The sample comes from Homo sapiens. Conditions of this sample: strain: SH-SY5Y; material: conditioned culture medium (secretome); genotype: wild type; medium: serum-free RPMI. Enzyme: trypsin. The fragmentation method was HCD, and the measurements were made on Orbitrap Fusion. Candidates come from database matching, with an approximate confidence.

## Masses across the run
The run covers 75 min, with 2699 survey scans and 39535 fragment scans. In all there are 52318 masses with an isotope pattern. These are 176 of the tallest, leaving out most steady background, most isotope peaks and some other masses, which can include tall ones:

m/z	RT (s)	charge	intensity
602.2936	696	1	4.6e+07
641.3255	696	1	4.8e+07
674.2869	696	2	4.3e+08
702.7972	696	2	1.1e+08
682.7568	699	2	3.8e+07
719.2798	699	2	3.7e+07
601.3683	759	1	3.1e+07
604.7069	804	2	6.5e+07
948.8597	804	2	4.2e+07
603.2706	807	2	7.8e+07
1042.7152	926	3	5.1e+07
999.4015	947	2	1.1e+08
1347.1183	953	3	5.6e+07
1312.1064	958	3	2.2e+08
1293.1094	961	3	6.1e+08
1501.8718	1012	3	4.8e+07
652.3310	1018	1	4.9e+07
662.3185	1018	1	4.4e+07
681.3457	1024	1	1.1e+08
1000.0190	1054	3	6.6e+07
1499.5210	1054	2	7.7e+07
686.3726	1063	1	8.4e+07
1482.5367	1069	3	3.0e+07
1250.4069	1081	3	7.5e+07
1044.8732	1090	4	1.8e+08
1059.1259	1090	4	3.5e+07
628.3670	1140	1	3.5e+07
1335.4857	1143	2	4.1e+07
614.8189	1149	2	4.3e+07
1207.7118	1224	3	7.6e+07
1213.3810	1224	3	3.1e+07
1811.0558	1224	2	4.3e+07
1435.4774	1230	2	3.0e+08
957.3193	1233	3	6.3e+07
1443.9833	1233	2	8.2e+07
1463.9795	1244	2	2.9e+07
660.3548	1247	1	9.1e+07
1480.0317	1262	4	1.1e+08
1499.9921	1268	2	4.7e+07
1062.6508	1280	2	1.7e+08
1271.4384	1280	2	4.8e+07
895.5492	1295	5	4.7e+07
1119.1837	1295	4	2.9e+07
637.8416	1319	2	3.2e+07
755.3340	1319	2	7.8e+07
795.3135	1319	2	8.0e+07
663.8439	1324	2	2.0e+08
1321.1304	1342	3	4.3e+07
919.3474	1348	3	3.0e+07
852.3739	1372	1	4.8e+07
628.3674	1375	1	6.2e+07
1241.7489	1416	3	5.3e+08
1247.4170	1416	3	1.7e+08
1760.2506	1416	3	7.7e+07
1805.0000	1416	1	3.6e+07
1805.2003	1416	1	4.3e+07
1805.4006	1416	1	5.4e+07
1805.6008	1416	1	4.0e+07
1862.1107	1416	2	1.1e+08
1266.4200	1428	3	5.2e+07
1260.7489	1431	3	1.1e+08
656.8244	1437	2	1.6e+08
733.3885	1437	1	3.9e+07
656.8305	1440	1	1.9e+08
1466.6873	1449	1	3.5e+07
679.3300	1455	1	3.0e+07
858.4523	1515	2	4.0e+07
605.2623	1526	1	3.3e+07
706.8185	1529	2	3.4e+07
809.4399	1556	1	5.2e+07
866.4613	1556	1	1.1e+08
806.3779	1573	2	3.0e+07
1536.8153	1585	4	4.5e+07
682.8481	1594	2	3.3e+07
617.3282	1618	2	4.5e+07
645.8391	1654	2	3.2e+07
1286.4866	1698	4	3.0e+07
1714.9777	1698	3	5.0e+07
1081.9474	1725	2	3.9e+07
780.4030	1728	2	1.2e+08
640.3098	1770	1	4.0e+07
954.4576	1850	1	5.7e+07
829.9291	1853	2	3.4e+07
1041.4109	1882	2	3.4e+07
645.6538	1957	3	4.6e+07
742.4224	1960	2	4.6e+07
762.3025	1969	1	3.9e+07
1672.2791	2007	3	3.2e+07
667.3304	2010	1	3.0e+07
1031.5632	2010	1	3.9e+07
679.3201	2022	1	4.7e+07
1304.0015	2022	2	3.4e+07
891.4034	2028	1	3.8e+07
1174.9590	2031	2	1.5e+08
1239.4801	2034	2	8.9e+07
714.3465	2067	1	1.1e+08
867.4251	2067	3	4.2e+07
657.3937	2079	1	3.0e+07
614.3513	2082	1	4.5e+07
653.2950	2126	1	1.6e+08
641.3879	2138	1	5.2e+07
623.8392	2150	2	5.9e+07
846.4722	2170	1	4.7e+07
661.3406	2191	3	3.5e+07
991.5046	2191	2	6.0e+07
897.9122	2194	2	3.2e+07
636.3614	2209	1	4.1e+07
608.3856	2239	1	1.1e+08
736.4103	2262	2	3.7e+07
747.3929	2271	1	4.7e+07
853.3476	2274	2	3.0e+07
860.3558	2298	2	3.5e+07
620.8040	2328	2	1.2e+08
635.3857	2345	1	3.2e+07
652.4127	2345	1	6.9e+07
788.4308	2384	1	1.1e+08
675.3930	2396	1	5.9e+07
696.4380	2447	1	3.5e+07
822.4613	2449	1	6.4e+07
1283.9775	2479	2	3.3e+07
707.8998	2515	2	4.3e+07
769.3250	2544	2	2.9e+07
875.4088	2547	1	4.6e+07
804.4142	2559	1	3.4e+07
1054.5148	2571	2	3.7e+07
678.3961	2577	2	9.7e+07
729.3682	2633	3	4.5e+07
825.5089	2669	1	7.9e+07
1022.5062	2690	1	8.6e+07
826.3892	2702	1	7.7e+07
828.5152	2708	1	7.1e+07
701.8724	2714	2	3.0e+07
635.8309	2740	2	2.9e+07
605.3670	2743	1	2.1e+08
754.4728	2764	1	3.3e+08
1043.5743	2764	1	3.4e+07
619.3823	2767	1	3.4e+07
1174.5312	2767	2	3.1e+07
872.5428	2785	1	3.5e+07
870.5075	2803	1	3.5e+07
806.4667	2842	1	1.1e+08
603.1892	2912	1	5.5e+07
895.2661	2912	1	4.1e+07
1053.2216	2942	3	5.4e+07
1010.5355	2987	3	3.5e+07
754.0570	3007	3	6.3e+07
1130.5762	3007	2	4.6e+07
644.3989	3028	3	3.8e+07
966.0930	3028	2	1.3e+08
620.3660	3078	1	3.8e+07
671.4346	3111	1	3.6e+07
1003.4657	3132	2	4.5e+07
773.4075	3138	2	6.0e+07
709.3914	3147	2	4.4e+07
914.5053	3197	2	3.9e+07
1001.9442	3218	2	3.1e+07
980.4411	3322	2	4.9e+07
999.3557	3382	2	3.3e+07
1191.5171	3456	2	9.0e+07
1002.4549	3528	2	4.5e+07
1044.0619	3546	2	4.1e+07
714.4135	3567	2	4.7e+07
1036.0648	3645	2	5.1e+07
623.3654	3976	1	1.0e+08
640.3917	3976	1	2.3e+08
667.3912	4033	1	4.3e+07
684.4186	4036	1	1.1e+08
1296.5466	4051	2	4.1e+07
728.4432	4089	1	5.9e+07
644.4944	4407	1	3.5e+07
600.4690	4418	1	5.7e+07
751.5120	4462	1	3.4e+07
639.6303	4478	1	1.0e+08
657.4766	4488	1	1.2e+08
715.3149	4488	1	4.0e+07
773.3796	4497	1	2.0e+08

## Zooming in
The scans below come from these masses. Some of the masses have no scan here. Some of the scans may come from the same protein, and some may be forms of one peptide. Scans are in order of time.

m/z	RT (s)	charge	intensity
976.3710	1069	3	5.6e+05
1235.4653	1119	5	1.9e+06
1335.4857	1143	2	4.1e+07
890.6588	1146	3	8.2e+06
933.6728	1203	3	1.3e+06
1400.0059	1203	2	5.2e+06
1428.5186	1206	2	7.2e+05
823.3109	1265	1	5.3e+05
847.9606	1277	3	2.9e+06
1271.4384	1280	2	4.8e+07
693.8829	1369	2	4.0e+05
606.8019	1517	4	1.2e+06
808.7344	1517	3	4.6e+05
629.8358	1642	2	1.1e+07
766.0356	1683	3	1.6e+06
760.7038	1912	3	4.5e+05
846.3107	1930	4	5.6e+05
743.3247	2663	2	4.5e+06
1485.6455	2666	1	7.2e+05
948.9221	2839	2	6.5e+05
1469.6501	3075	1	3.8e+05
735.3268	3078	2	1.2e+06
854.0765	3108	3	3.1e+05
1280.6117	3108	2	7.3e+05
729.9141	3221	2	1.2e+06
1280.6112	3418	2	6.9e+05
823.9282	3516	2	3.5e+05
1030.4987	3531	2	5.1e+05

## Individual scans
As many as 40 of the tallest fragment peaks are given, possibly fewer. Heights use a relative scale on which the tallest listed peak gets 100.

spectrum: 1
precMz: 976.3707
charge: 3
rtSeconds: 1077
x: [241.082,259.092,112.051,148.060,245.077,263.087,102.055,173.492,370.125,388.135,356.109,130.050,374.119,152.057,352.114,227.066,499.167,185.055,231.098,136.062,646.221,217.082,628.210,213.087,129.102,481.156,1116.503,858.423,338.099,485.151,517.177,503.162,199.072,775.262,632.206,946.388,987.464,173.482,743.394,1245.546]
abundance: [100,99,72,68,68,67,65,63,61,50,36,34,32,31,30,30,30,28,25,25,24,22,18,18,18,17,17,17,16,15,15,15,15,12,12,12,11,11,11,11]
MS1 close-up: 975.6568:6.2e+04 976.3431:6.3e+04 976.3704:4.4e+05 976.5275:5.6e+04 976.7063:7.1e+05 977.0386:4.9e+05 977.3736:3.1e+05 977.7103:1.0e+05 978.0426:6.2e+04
Peak annotations:
E immonium: 102.055
b2^2: 129.102
y1-H2O: 130.050
y1: 148.060
y2-H2O: 245.077
y2: 263.087
int(EEE-H2O): 370.125
y3-H2O: 374.119
int(EEE): 388.135
y4-H2O: 503.162
int(EEEE): 517.177
y5-H2O: 632.206
b6: 743.394
b7: 858.423
b8: 987.464
b9: 1116.503
b10: 1245.546
Putative peptide: KKVEEEDEEEEEEEEEEEEEEDE (90%)
Source protein: High mobility group protein B3 (HMGB3, O15347)

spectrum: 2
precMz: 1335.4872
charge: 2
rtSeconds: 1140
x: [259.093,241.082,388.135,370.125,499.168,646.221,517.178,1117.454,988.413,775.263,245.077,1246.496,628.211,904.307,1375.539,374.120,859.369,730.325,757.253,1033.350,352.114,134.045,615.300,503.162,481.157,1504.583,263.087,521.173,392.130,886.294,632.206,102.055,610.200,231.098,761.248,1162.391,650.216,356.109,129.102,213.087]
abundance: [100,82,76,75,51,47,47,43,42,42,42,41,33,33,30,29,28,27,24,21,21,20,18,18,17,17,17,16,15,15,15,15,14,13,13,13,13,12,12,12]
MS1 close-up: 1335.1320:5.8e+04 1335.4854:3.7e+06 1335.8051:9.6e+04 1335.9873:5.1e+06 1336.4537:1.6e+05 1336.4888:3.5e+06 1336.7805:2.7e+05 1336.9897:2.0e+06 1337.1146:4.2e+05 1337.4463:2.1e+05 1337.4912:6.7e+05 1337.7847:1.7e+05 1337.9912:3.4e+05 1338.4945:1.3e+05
Against scan 1, this peptide measures about 257.13 Da lighter. Moved by the same mass: scan 1's b8 to 730.325 (b6 here), b9 to 859.369 (b7 here), b10 to 988.413 (b8 here).
Peak annotations:
E immonium: 102.055
y1: 134.045
y2-H2O: 245.077
y2: 263.087
int(EEE-H2O): 370.125
y3-H2O: 374.120
int(EEE): 388.135
y3: 392.130
y4-H2O: 503.162
int(EEEE): 517.178
y4: 521.173
b5: 615.300
y5-H2O: 632.206
y5: 650.216
b6: 730.325
y6-H2O: 761.248
b7: 859.369
b8: 988.413
b9: 1117.454
b10: 1246.496
b11: 1375.539
b12: 1504.583
Putative peptide: KVEEEDEEEEEEEEEEEEEED (99%)
Source protein: High mobility group protein B3 (HMGB3, O15347)

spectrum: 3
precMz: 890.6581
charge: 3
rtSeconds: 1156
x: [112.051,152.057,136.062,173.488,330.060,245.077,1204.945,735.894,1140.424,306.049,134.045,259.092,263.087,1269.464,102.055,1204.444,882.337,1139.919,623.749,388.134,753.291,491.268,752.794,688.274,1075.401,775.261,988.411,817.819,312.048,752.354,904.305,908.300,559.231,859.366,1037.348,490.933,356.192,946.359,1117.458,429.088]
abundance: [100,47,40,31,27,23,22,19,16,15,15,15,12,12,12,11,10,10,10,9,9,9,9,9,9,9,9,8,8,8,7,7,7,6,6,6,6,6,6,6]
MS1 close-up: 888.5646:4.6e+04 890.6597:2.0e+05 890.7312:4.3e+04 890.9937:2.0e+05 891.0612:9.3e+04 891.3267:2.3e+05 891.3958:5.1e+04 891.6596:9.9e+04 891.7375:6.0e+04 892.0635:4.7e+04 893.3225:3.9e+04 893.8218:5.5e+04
The same neutral mass as scan 2, in a different charge state and at about the same time. Recurring here: that scan's b7, b8, b9, y1 and y2.
Peak annotations:
E immonium: 102.055
y1: 134.045
y2-H2O: 245.077
y2: 263.087
int(EEE): 388.134
b9^2: 559.231
b10^2: 623.749
b11^2: 688.274
b12^2: 752.794
b12^2 isotope: 753.291
b7: 859.366
y7: 908.300
b15^2: 946.359
b8: 988.411
y8: 1037.348
b17^2: 1075.401
b9: 1117.458
b18^2: 1139.919
b18^2 isotope: 1140.424
b19^2: 1204.444
b19^2 isotope: 1204.945
Putative peptide: KVEEEDEEEEEEEEEEEEEED (99%)
Source protein: High mobility group protein B3 (HMGB3, O15347)

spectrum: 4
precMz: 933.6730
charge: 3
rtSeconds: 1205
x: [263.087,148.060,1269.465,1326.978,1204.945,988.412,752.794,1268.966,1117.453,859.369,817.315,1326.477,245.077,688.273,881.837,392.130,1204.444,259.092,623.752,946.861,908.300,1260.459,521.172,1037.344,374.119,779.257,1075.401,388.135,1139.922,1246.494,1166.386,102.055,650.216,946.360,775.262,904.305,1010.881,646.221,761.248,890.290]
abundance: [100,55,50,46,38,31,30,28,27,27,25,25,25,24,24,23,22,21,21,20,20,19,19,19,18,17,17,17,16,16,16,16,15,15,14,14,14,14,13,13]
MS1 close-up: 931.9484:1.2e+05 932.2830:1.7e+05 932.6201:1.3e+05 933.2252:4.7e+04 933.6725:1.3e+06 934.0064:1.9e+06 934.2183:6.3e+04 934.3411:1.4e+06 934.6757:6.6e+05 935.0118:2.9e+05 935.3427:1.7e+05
Against scan 1, the neutral mass is about 128.09 Da lighter. Shared peaks include scan 1's y1 and y2. Shifted by that mass: that scan's b8 to 859.369 (b7 here), b9 to 988.412 (b8 here), b10 to 1117.453 (b9 here).
Peak annotations:
E immonium: 102.055
y1: 148.060
y2-H2O: 245.077
int(EE): 259.092
y2: 263.087
y3-H2O: 374.119
int(EEE): 388.135
y3: 392.130
y4: 521.172
b10^2: 623.752
y5: 650.216
b11^2: 688.273
b12^2: 752.794
y6-H2O: 761.248
y6: 779.257
b13^2: 817.315
b7: 859.369
b14^2: 881.837
y7-H2O: 890.290
y7: 908.300
b15^2: 946.360
b15^2 isotope: 946.861
b8: 988.412
b16^2: 1010.881
y8: 1037.344
b17^2: 1075.401
b9: 1117.453
b18^2: 1139.922
y9: 1166.386
b19^2: 1204.444
b19^2 isotope: 1204.945
b10: 1246.494
b20-NH3^2: 1260.459
b20^2: 1268.966
b20^2 isotope: 1269.465
b21^2: 1326.477
b21^2 isotope: 1326.978
Putative peptide: KVEEEDEEEEEEEEEEEEEEDE (99%)
Source protein: High mobility group protein B3 (HMGB3, O15347)

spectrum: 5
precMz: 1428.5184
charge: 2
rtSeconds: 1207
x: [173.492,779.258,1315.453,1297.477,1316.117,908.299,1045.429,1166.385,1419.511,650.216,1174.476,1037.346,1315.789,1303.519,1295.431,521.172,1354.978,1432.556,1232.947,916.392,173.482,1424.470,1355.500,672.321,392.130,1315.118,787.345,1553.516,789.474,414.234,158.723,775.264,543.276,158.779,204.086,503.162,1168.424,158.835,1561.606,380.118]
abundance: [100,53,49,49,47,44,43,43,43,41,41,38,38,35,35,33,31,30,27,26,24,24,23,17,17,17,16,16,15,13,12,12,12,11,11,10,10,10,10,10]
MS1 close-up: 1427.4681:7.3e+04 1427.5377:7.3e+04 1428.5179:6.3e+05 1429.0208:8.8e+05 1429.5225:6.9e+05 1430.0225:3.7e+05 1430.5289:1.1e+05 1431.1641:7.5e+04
Relative to scan 4, this peptide measures about 57.03 Da heavier. The peaks in common include scan 4's y3, y4, y5, y6, y7, y8 and y9. Moved by the same mass, divided by the ion's charge: that scan's b7 to 916.392, b8 to 1045.429, b9 to 1174.476, b10 to 1303.519, b18^2 to 1168.424.
Peak annotations:
y3: 392.130
b3: 414.234
y4-H2O: 503.162
y4: 521.172
b4: 543.276
y5: 650.216
b5: 672.321
y6: 779.258
b6: 787.345
y7: 908.299
b7: 916.392
y8: 1037.346
b8: 1045.429
y9: 1166.385
b18^2: 1168.424
b9: 1174.476
b19^2: 1232.947
y10: 1295.431
b20^2: 1297.477
b10: 1303.519
b21^2: 1354.978
prec-H2O^2: 1419.511
y11: 1424.470
b11: 1432.556
y12: 1553.516
b12: 1561.606
Putative peptide: (+57.02)-KVEEEDEEEEEEEEEEEEEEDE (60%); alternatively K(+57.02)VEEEDEEEEEEEEEEEEEEDE (10%)
The peaks do not settle the modification site.
Source protein: High mobility group protein B3 (HMGB3, O15347), if the peptide is right

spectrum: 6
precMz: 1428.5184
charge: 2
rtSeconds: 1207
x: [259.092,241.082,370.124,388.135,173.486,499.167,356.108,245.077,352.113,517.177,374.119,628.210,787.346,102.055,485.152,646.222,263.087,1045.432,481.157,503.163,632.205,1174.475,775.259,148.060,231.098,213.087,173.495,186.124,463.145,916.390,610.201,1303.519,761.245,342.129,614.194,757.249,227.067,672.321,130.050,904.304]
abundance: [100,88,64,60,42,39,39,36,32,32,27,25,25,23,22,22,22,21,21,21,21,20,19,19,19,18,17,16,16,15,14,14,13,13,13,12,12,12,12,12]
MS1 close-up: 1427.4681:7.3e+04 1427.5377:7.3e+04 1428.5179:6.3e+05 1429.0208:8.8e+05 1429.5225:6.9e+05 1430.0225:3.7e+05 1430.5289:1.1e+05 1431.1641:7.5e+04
Peak annotations:
E immonium: 102.055
y1-H2O: 130.050
y1: 148.060
b1: 186.124
y2-H2O: 245.077
y2: 263.087
int(EEE-H2O): 370.124
y3-H2O: 374.119
int(EEE): 388.135
y4-H2O: 503.163
int(EEEE): 517.177
y5-H2O: 632.205
b5: 672.321
y6-H2O: 761.245
b6: 787.346
b7: 916.390
b8: 1045.432
b9: 1174.475
b10: 1303.519
Putative peptide: (+57.02)-KVEEEDEEEEEEEEEEEEEEDE (35%)
Source protein: High mobility group protein B3 (HMGB3, O15347), if the peptide is right

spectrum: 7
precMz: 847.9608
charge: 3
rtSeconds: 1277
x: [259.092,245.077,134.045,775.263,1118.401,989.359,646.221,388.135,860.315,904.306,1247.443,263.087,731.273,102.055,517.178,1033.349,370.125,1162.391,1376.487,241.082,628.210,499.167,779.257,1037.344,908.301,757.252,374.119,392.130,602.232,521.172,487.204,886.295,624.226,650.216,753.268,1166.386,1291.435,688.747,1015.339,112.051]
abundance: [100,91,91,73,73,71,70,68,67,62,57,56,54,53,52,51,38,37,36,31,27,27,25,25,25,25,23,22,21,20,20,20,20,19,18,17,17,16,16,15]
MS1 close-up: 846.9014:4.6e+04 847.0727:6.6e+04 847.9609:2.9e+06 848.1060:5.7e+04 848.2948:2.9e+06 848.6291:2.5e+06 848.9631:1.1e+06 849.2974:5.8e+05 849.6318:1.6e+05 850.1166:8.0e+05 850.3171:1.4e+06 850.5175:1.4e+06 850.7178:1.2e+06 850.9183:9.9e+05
Compared with scan 3, the neutral mass is about 128.09 Da lighter. Shared peaks include scan 3's y1, y2, y7 and y8. Shifted by that mass: that scan's b7 to 731.273 (b6 here), b8 to 860.315 (b7 here), b9 to 989.359 (b8 here).
Peak annotations:
E immonium: 102.055
y1: 134.045
int(EE-H2O): 241.082
y2-H2O: 245.077
int(EE): 259.092
y2: 263.087
int(EEE-H2O): 370.125
y3-H2O: 374.119
int(EEE): 388.135
y3: 392.130
b4: 487.204
int(EEEE): 517.178
y4: 521.172
b5: 602.232
y5: 650.216
b6: 731.273
y6: 779.257
b7: 860.315
y7: 908.301
b8: 989.359
y8: 1037.344
b9: 1118.401
y9: 1166.386
b10: 1247.443
b11: 1376.487
Putative peptide: VEEEDEEEEEEEEEEEEEED (99%)
Source protein: High mobility group protein B3 (HMGB3, O15347)

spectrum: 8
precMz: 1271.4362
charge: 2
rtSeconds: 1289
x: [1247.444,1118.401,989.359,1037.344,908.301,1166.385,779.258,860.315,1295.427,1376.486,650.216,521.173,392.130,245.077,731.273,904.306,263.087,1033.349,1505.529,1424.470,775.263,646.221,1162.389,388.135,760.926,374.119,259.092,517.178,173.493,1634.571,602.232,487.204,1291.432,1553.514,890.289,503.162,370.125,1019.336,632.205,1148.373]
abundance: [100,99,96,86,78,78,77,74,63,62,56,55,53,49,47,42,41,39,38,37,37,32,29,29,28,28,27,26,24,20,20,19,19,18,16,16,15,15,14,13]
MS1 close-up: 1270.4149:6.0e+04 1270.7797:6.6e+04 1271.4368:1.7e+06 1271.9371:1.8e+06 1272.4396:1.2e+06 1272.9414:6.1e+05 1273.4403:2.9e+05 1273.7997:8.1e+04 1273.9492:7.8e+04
The same neutral mass as scan 7, at another charge and at about the same time. The peaks in common include that scan's y2, y3, y4, y5, y6, y7, y8 and y9.
Peak annotations:
y2-H2O: 245.077
int(EE): 259.092
y2: 263.087
int(EEE-H2O): 370.125
y3-H2O: 374.119
int(EEE): 388.135
y3: 392.130
b4: 487.204
y4-H2O: 503.162
int(EEEE): 517.178
y4: 521.173
b5: 602.232
y5-H2O: 632.205
y5: 650.216
b6: 731.273
y6: 779.258
b7: 860.315
y7-H2O: 890.289
y7: 908.301
b8: 989.359
y8-H2O: 1019.336
y8: 1037.344
b9: 1118.401
y9-H2O: 1148.373
y9: 1166.385
b10: 1247.444
y10: 1295.427
b11: 1376.486
y11: 1424.470
b12: 1505.529
y12: 1553.514
b13: 1634.571
Putative peptide: VEEEDEEEEEEEEEEEEEED (99%)
Source protein: High mobility group protein B3 (HMGB3, O15347)

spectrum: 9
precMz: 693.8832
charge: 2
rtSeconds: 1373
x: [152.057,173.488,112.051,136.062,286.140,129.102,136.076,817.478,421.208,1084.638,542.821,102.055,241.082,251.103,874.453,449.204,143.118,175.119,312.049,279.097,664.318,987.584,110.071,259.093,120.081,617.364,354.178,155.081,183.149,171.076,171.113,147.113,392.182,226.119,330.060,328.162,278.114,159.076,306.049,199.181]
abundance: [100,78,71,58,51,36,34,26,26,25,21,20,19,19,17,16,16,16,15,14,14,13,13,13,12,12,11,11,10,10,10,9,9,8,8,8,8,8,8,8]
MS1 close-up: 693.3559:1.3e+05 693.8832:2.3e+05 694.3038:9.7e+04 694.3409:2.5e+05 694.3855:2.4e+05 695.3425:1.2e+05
Peak annotations:
y1-H2O: 129.102
y1: 147.113
b2-H2O: 171.076
y11^2: 542.821
y6: 617.364
y8: 817.478
y10: 987.584
y11: 1084.638
Putative peptide: STNPGISIGDVAKK (90%)
Source protein: High mobility group protein B3 (HMGB3, O15347)

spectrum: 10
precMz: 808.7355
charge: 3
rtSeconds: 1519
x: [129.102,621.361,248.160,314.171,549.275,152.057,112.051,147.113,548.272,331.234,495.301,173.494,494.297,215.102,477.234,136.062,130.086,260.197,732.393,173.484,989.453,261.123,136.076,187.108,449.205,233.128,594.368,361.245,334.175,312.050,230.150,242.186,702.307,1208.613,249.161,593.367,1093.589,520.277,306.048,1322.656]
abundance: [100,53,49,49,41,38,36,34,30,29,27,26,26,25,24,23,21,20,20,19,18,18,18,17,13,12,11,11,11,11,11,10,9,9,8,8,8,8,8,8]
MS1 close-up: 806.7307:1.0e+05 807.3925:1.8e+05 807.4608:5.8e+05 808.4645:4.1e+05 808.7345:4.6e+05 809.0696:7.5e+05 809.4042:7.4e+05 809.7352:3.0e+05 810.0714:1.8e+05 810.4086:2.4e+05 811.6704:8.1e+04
Peak annotations:
y1-H2O: 129.102
y1-NH3: 130.086
Y immonium: 136.076
y1: 147.113
y2-H2O: 230.150
b2: 242.186
y2: 248.160
y3: 361.245
y5: 621.361
y6-NH3: 732.393
b8: 989.453
y9: 1093.589
y10: 1208.613
y11: 1322.656
Putative peptide: KLGEM(+15.99)WNNLNDSEKQPYITK (90%)
Source protein: High mobility group protein B3 (HMGB3, O15347)

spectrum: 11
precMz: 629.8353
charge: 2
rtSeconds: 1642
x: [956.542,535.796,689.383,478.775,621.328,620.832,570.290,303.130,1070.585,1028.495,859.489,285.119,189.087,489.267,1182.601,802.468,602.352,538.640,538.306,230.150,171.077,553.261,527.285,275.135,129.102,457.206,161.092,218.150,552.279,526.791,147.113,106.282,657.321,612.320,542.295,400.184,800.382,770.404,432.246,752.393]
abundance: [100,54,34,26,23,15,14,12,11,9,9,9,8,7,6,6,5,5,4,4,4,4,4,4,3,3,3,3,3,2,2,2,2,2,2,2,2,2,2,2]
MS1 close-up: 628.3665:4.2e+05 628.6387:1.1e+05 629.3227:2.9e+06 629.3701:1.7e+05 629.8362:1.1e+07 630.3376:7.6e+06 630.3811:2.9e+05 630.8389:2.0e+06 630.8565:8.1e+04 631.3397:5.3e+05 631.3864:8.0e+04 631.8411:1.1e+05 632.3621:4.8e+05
Compared with scan 9, this peptide measures about 128.10 Da lighter. Shared peaks include that scan's y1. Moved by the same mass, divided by the ion's charge: scan 9's y6 to 489.267 (y5 here), y8 to 689.383 (y7 here), y10 to 859.489 (y9 here), y11 to 956.542 (y10 here), y11^2 to 478.775 (y10^2 here).
Peak annotations:
y1-H2O: 129.102
y1: 147.113
a2: 161.092
b2-H2O: 171.077
b2: 189.087
y2: 218.150
a3: 275.135
b3-H2O: 285.119
b3: 303.130
b4: 400.184
y4: 432.246
b5: 457.206
y10^2: 478.775
y5: 489.267
y11-H2O^2: 526.791
y11-NH3^2: 527.285
y11^2: 535.796
a6: 542.295
b6-H2O: 552.279
b6-NH3: 553.261
b6: 570.290
y6: 602.352
prec-H2O^2: 620.832
prec-NH3^2: 621.328
b7: 657.321
y7: 689.383
b8-H2O: 752.393
b8: 770.404
y8: 802.468
y9: 859.489
y10: 956.542
y11: 1070.585
Putative peptide: STNPGISIGDVAK (99%)
Source protein: High mobility group protein B3 (HMGB3, O15347)

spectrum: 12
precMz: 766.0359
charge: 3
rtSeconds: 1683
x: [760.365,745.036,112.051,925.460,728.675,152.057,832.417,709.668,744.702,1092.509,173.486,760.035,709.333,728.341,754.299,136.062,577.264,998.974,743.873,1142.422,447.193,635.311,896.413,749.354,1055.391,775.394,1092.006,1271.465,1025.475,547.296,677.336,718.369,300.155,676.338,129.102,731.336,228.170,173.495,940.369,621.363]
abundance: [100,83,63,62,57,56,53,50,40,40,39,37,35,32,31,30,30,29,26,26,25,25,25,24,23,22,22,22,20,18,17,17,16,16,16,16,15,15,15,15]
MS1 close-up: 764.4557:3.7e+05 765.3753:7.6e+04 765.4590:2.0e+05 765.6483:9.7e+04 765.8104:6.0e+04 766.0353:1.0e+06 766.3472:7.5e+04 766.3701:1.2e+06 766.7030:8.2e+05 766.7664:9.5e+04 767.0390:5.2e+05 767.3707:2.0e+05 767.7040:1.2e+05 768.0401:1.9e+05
Peak annotations:
y1-H2O: 129.102
b3: 300.155
b4: 447.193
y9^2: 547.296
y5: 621.363
y17^3: 709.333
y17^3 isotope: 709.668
y12^2: 718.369
y18^3: 728.341
y18^3 isotope: 728.675
prec-CH4SO^3: 744.702
prec-CH4SO^3 isotope: 745.036
prec-H2O^3: 760.035
prec-NH3^3: 760.365
y13^2: 775.394
y14^2: 832.417
y15^2: 925.460
y16^2: 998.974
y18^2: 1092.006
y18^2 isotope: 1092.509
Putative peptide: LGEM(+15.99)WNNLNDSEKQPYITK (90%)
Source protein: High mobility group protein B3 (HMGB3, O15347)

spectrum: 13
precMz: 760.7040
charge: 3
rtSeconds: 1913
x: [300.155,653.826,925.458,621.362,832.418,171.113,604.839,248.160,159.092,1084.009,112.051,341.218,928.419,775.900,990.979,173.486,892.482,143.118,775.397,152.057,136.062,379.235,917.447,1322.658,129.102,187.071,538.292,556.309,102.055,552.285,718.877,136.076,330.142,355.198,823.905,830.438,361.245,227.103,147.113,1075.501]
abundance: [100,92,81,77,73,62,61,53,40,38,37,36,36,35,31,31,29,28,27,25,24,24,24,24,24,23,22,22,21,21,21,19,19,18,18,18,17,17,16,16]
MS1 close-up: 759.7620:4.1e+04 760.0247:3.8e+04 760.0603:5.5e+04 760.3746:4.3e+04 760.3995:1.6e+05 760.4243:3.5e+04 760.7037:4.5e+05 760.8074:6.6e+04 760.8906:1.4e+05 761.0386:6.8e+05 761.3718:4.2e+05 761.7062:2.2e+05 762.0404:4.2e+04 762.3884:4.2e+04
Against scan 12, the neutral mass is about 16.00 Da lighter. Recurring here: scan 12's b3, y5, y13^2, y14^2 and y15^2. Shifted by that mass, divided by the ion's charge: that scan's y16^2 to 990.979, y18^2 to 1084.009.
Peak annotations:
E immonium: 102.055
y1-H2O: 129.102
Y immonium: 136.076
a2: 143.118
y1: 147.113
W immonium: 159.092
b2: 171.113
int(GE): 187.071
y2: 248.160
b3: 300.155
y3: 361.245
y9-H2O^2: 538.292
y5: 621.362
y13^2: 775.397
y13^2 isotope: 775.900
y14-NH3^2: 823.905
y14^2: 832.418
y15^2: 925.458
y16^2: 990.979
y18-NH3^2: 1075.501
y18^2: 1084.009
y11: 1322.658
Putative peptide: LGEMWNNLNDSEKQPYITK (99%)
Source protein: High mobility group protein B3 (HMGB3, O15347)

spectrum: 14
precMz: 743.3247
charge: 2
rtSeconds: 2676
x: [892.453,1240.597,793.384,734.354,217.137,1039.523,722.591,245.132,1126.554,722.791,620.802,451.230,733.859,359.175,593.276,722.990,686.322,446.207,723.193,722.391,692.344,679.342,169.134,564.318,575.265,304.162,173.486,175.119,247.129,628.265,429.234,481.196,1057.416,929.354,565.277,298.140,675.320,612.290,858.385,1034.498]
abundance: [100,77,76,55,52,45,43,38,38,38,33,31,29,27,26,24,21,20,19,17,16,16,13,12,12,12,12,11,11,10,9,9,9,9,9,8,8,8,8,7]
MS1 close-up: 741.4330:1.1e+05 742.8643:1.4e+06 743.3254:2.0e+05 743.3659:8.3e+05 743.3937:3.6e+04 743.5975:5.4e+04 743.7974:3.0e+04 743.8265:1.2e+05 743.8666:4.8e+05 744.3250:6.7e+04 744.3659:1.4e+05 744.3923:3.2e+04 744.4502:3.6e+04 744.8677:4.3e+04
Peak annotations:
y2: 247.129
b3-H2O: 298.140
b4: 429.234
y4: 481.196
y5: 628.265
b8: 858.385
y8: 929.354
y9: 1057.416
Putative peptide: DSLLQDGEFSM(+15.99)DL (85%)
Source protein: Profilin-1 (PFN1, P07737)

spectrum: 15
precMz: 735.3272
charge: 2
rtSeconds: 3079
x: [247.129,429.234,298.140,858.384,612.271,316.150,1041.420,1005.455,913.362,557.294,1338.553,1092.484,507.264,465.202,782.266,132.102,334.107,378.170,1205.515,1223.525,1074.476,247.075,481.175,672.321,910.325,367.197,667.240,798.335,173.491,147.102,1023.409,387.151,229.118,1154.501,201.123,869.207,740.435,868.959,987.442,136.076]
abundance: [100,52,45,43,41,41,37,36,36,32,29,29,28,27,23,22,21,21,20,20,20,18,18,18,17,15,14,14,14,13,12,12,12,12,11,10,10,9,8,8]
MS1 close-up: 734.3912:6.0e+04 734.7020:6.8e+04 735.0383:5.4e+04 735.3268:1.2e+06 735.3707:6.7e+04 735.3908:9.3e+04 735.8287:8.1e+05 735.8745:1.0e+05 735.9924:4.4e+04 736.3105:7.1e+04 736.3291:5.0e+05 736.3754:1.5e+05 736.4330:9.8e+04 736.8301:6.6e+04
Compared with scan 14, the neutral mass is about 16.00 Da lighter. Recurring here: scan 14's b4, b8 and y2. Shifted by that mass: scan 14's y4 to 465.202, y5 to 612.271, y8 to 913.362, y9 to 1041.420.
Peak annotations:
y1: 132.102
int(SL): 201.123
y2-H2O: 229.118
int(MD): 247.075
y2: 247.129
b3-H2O: 298.140
b3: 316.150
int(SMD): 334.107
y3: 378.170
b4: 429.234
y4: 465.202
int(FSMD): 481.175
b5: 557.294
y5: 612.271
b6: 672.321
y7: 798.335
b8: 858.384
y8: 913.362
b9-H2O: 987.442
b9: 1005.455
y9-H2O: 1023.409
y9: 1041.420
b10-H2O: 1074.476
b10: 1092.484
y10: 1154.501
b11-H2O: 1205.515
b11: 1223.525
b12: 1338.553
Putative peptide: DSLLQDGEFSMDL (99%)
Source protein: Profilin-1 (PFN1, P07737)

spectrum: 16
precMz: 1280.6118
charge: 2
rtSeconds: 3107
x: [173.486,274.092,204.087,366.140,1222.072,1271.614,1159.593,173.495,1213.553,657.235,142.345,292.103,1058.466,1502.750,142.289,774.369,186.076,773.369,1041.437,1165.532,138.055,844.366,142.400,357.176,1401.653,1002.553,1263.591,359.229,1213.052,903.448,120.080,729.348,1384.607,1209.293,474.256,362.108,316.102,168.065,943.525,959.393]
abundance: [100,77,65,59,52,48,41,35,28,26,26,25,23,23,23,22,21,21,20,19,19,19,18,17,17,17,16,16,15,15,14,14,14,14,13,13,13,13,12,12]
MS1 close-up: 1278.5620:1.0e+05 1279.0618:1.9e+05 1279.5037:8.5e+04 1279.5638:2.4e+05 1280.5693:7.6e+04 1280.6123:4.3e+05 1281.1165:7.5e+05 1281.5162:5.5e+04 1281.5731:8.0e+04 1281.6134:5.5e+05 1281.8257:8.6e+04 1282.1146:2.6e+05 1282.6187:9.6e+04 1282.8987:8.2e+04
Peak annotations:
int(LDQ): 357.176
y3: 359.229
y4: 474.256
b7: 844.366
b8: 959.393
b9-NH3: 1041.437
b9: 1058.466
y10: 1159.593
b20^2: 1165.532
b21-H2O^2: 1213.052
b21-NH3^2: 1213.553
b21^2: 1222.072
prec-H2O^2: 1271.614
b12-NH3: 1384.607
b12: 1401.653
y13: 1502.750
Putative peptide: QEDKDDLDVTELTNEDLLDQLV (90%)
Source protein: Lamina-associated polypeptide 2, isoform alpha (TMPO, P42166)

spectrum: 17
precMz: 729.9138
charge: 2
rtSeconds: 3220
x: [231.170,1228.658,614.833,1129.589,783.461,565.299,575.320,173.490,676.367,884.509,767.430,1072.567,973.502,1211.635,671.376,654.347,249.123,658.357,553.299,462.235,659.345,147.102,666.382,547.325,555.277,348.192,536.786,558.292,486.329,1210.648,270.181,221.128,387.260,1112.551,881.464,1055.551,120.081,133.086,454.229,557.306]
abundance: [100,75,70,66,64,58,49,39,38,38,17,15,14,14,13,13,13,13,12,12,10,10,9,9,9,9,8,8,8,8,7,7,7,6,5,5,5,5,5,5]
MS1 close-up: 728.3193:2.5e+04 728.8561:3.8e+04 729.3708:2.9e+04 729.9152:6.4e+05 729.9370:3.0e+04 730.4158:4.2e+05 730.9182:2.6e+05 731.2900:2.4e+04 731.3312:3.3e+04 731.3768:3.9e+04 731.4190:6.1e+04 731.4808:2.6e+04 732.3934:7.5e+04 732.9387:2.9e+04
Peak annotations:
F immonium: 120.081
a2: 221.128
y2: 231.170
b2: 249.123
int(GVL): 270.181
b3: 348.192
y4: 387.260
int(PAEVG): 454.229
b4: 462.235
y5: 486.329
a5: 547.325
int(PAEVGV): 553.299
b5-H2O: 557.306
b5-NH3: 558.292
b5: 575.320
b6-H2O: 658.357
b6-NH3: 659.345
b6: 676.367
y8: 783.461
y9: 884.509
b9: 973.502
b10-NH3: 1055.551
b10: 1072.567
b11: 1129.589
b12-H2O: 1210.648
b12-NH3: 1211.635
b12: 1228.658
Putative peptide: TFVNITPAEVGVLV (99%)
Source protein: Profilin-1 (PFN1, P07737)

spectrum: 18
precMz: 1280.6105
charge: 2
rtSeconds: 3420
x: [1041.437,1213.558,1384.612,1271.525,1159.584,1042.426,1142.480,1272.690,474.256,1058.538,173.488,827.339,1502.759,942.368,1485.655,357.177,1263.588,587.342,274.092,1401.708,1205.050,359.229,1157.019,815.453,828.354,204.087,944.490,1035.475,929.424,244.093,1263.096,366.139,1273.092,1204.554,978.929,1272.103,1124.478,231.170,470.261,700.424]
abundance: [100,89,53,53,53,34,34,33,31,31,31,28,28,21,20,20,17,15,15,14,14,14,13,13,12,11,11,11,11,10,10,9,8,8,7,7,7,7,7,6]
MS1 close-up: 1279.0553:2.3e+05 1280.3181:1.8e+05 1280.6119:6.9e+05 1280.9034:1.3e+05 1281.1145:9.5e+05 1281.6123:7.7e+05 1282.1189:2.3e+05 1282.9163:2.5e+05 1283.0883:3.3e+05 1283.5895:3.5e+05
The same precursor as scan 16, but 5 min later. Shared peaks include that scan's y3, y4, y10 and y13.
Peak annotations:
y2: 231.170
int(NE): 244.093
int(LDQ): 357.177
y3: 359.229
int(LLDQ): 470.261
y4: 474.256
y5: 587.342
y6: 700.424
y7: 815.453
b7-NH3: 827.339
b8-NH3: 942.368
y8: 944.490
b17-NH3^2: 978.929
b18-NH3^2: 1035.475
b9-NH3: 1041.437
y9: 1058.538
b10-NH3: 1142.480
b20-NH3^2: 1157.019
y10: 1159.584
b21-NH3^2: 1213.558
b11-NH3: 1271.525
prec-NH3^2: 1272.103
b12-NH3: 1384.612
y12: 1401.708
b13-NH3: 1485.655
y13: 1502.759
Putative peptide: QEDKDDLDVTELTNEDLLDQLV (99%)
Source protein: Lamina-associated polypeptide 2, isoform alpha (TMPO, P42166)

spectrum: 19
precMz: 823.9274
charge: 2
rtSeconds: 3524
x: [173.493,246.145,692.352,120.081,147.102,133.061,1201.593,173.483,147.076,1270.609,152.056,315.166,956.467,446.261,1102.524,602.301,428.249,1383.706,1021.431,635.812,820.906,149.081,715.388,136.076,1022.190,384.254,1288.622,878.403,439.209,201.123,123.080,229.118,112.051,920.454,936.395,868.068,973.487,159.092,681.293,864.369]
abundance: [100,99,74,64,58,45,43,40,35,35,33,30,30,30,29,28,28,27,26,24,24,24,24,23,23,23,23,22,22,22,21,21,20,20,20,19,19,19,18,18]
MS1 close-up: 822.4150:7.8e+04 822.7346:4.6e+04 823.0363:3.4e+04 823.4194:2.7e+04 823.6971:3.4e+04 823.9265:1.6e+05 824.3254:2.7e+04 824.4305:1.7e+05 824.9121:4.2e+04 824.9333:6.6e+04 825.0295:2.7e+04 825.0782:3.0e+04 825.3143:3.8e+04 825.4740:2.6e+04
Peak annotations:
y1: 133.061
y2-NH3: 229.118
y2: 246.145
b3: 315.166
b4: 428.249
y4: 446.261
b9: 973.487
b10: 1102.524
b11: 1201.593
b12-H2O: 1270.609
b12: 1288.622
b13-H2O: 1383.706
Putative peptide: NSLISSLEEEVSILN (99%)
Source protein: Nuclear mitotic apparatus protein 1 (NUMA1, Q14980)

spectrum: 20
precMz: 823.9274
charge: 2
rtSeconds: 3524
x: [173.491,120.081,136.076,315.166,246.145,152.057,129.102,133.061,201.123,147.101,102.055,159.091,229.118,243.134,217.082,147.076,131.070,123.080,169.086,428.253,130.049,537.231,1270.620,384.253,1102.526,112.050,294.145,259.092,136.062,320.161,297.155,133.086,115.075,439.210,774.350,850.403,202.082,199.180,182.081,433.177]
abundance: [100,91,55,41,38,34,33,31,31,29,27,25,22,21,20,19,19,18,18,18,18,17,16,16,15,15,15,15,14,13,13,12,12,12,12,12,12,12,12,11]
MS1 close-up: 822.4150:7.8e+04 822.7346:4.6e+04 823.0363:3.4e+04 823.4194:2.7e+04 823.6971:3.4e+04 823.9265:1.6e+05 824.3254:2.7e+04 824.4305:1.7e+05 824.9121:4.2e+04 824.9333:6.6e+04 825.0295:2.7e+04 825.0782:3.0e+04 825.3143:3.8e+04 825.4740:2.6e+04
The same precursor as scan 19 and at about the same time. Recurring here: that scan's b3, b4, b10, y1 and y2.
Peak annotations:
E immonium: 102.055
y1: 133.061
b2: 202.082
y2-NH3: 229.118
y2: 246.145
b3-H2O: 297.155
b3: 315.166
b4: 428.253
b10: 1102.526
b12-H2O: 1270.620
Putative peptide: NSLISSLEEEVSILN (90%)
Source protein: Nuclear mitotic apparatus protein 1 (NUMA1, Q14980)

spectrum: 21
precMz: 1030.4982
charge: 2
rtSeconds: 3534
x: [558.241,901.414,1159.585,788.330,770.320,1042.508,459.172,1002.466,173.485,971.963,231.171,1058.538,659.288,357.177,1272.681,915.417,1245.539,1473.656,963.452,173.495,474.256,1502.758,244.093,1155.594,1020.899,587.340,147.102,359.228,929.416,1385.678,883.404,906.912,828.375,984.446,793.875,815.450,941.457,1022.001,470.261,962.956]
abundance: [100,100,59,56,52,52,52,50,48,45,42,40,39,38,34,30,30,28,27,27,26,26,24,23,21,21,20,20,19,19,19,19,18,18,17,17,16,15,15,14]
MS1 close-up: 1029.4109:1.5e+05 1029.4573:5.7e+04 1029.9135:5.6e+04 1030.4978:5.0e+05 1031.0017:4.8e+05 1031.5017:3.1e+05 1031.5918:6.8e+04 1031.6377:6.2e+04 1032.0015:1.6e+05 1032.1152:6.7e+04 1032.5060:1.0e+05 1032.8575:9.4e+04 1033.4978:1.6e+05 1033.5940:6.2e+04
Compared with scan 18, this peptide measures about 500.22 Da lighter. The peaks in common include scan 18's y2, y3, y4, y5, y7, y9, y10 and y13.
Peak annotations:
y2: 231.171
int(NE): 244.093
int(LDQ): 357.177
y3: 359.228
b4: 459.172
int(LLDQ): 470.261
y4: 474.256
b5: 558.241
y5: 587.340
b6: 659.288
b7-H2O: 770.320
b7: 788.330
y7: 815.450
b8-H2O: 883.404
b8: 901.414
b9-H2O: 984.446
b9: 1002.466
y9: 1058.538
y10: 1159.585
b11: 1245.539
b13: 1473.656
y13: 1502.758
Putative peptide: DDLDVTELTNEDLLDQLV (99%)
Source protein: Lamina-associated polypeptide 2, isoform alpha (TMPO, P42166)

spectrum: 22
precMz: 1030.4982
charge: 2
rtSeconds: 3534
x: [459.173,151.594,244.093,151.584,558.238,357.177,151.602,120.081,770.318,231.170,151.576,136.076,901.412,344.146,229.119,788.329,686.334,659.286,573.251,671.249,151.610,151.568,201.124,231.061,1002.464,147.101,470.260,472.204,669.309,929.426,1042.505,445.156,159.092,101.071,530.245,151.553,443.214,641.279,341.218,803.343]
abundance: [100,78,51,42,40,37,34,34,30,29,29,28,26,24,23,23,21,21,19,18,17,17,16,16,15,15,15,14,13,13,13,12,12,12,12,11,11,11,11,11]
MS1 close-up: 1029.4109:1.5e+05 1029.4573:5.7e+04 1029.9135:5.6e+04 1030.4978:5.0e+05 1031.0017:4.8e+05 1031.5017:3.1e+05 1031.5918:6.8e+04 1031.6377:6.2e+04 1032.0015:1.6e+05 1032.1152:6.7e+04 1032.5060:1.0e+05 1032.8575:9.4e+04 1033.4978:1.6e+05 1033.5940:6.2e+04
Same precursor as scan 21 and at about the same time. Recurring here: that scan's b4, b5, b6, b7, b8, b9 and y2.
Peak annotations:
Q immonium: 101.071
b2: 231.061
y2: 231.170
y3-H2O: 341.218
b3: 344.146
int(LDQ): 357.177
int(DLDV): 443.214
b4: 459.173
int(LLDQ): 470.260
int(NEDL): 472.204
a5: 530.245
b5: 558.238
b6-H2O: 641.279
b6: 659.286
b7-H2O: 770.318
b7: 788.329
b8: 901.412
b9: 1002.464
Putative peptide: DDLDVTELTNEDLLDQLV (99%)
Source protein: Lamina-associated polypeptide 2, isoform alpha (TMPO, P42166)

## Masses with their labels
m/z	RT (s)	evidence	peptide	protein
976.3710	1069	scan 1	KKVEEEDEEEEEEEEEEEEEEDE	HMGB3
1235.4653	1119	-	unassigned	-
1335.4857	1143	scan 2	KVEEEDEEEEEEEEEEEEEED	HMGB3
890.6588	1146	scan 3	KVEEEDEEEEEEEEEEEEEED	HMGB3
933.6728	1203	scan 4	KVEEEDEEEEEEEEEEEEEEDE	HMGB3
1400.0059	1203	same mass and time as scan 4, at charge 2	KVEEEDEEEEEEEEEEEEEEDE	HMGB3
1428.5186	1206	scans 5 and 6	(+57.02)-KVEEEDEEEEEEEEEEEEEEDE (uncertain)	HMGB3, if the peptide is right
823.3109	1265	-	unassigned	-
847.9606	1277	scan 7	VEEEDEEEEEEEEEEEEEED	HMGB3
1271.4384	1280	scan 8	VEEEDEEEEEEEEEEEEEED	HMGB3
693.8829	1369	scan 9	STNPGISIGDVAKK	HMGB3
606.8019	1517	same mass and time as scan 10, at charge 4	KLGEM(+15.99)WNNLNDSEKQPYITK	HMGB3
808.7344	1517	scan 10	KLGEM(+15.99)WNNLNDSEKQPYITK	HMGB3
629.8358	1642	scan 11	STNPGISIGDVAK	HMGB3
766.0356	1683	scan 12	LGEM(+15.99)WNNLNDSEKQPYITK	HMGB3
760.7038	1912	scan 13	LGEMWNNLNDSEKQPYITK	HMGB3
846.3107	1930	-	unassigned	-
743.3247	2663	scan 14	DSLLQDGEFSM(+15.99)DL	PFN1
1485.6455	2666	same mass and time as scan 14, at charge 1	DSLLQDGEFSM(+15.99)DL	PFN1
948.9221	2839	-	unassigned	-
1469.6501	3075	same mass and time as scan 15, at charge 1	DSLLQDGEFSMDL	PFN1
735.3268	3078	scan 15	DSLLQDGEFSMDL	PFN1
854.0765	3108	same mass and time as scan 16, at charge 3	QEDKDDLDVTELTNEDLLDQLV	TMPO
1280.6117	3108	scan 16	QEDKDDLDVTELTNEDLLDQLV	TMPO
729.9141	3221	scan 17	TFVNITPAEVGVLV	PFN1
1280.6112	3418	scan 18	QEDKDDLDVTELTNEDLLDQLV	TMPO
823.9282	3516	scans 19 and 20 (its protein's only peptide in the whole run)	NSLISSLEEEVSILN	NUMA1 (rests on one peptide)
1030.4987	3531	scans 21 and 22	DDLDVTELTNEDLLDQLV	TMPO

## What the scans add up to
- Scans 1, 2, 3, 4, 7, 8, 9, 10, 11, 12 and 13: 8 peptides of High mobility group protein B3 (HMGB3, O15347). These scans cover residues 113-145 and 178-200 of its 200 residues. Scans 5 and 6 may belong here too.
- Scans 14, 15 and 17: 2 peptides of Profilin-1 (PFN1, P07737). These scans cover residues 39-52 and 76-88 of its 140 residues.
- Scans 16, 18, 21 and 22: 2 peptides of Lamina-associated polypeptide 2, isoform alpha (TMPO, P42166). These scans cover residues 104-125 of its 694 residues.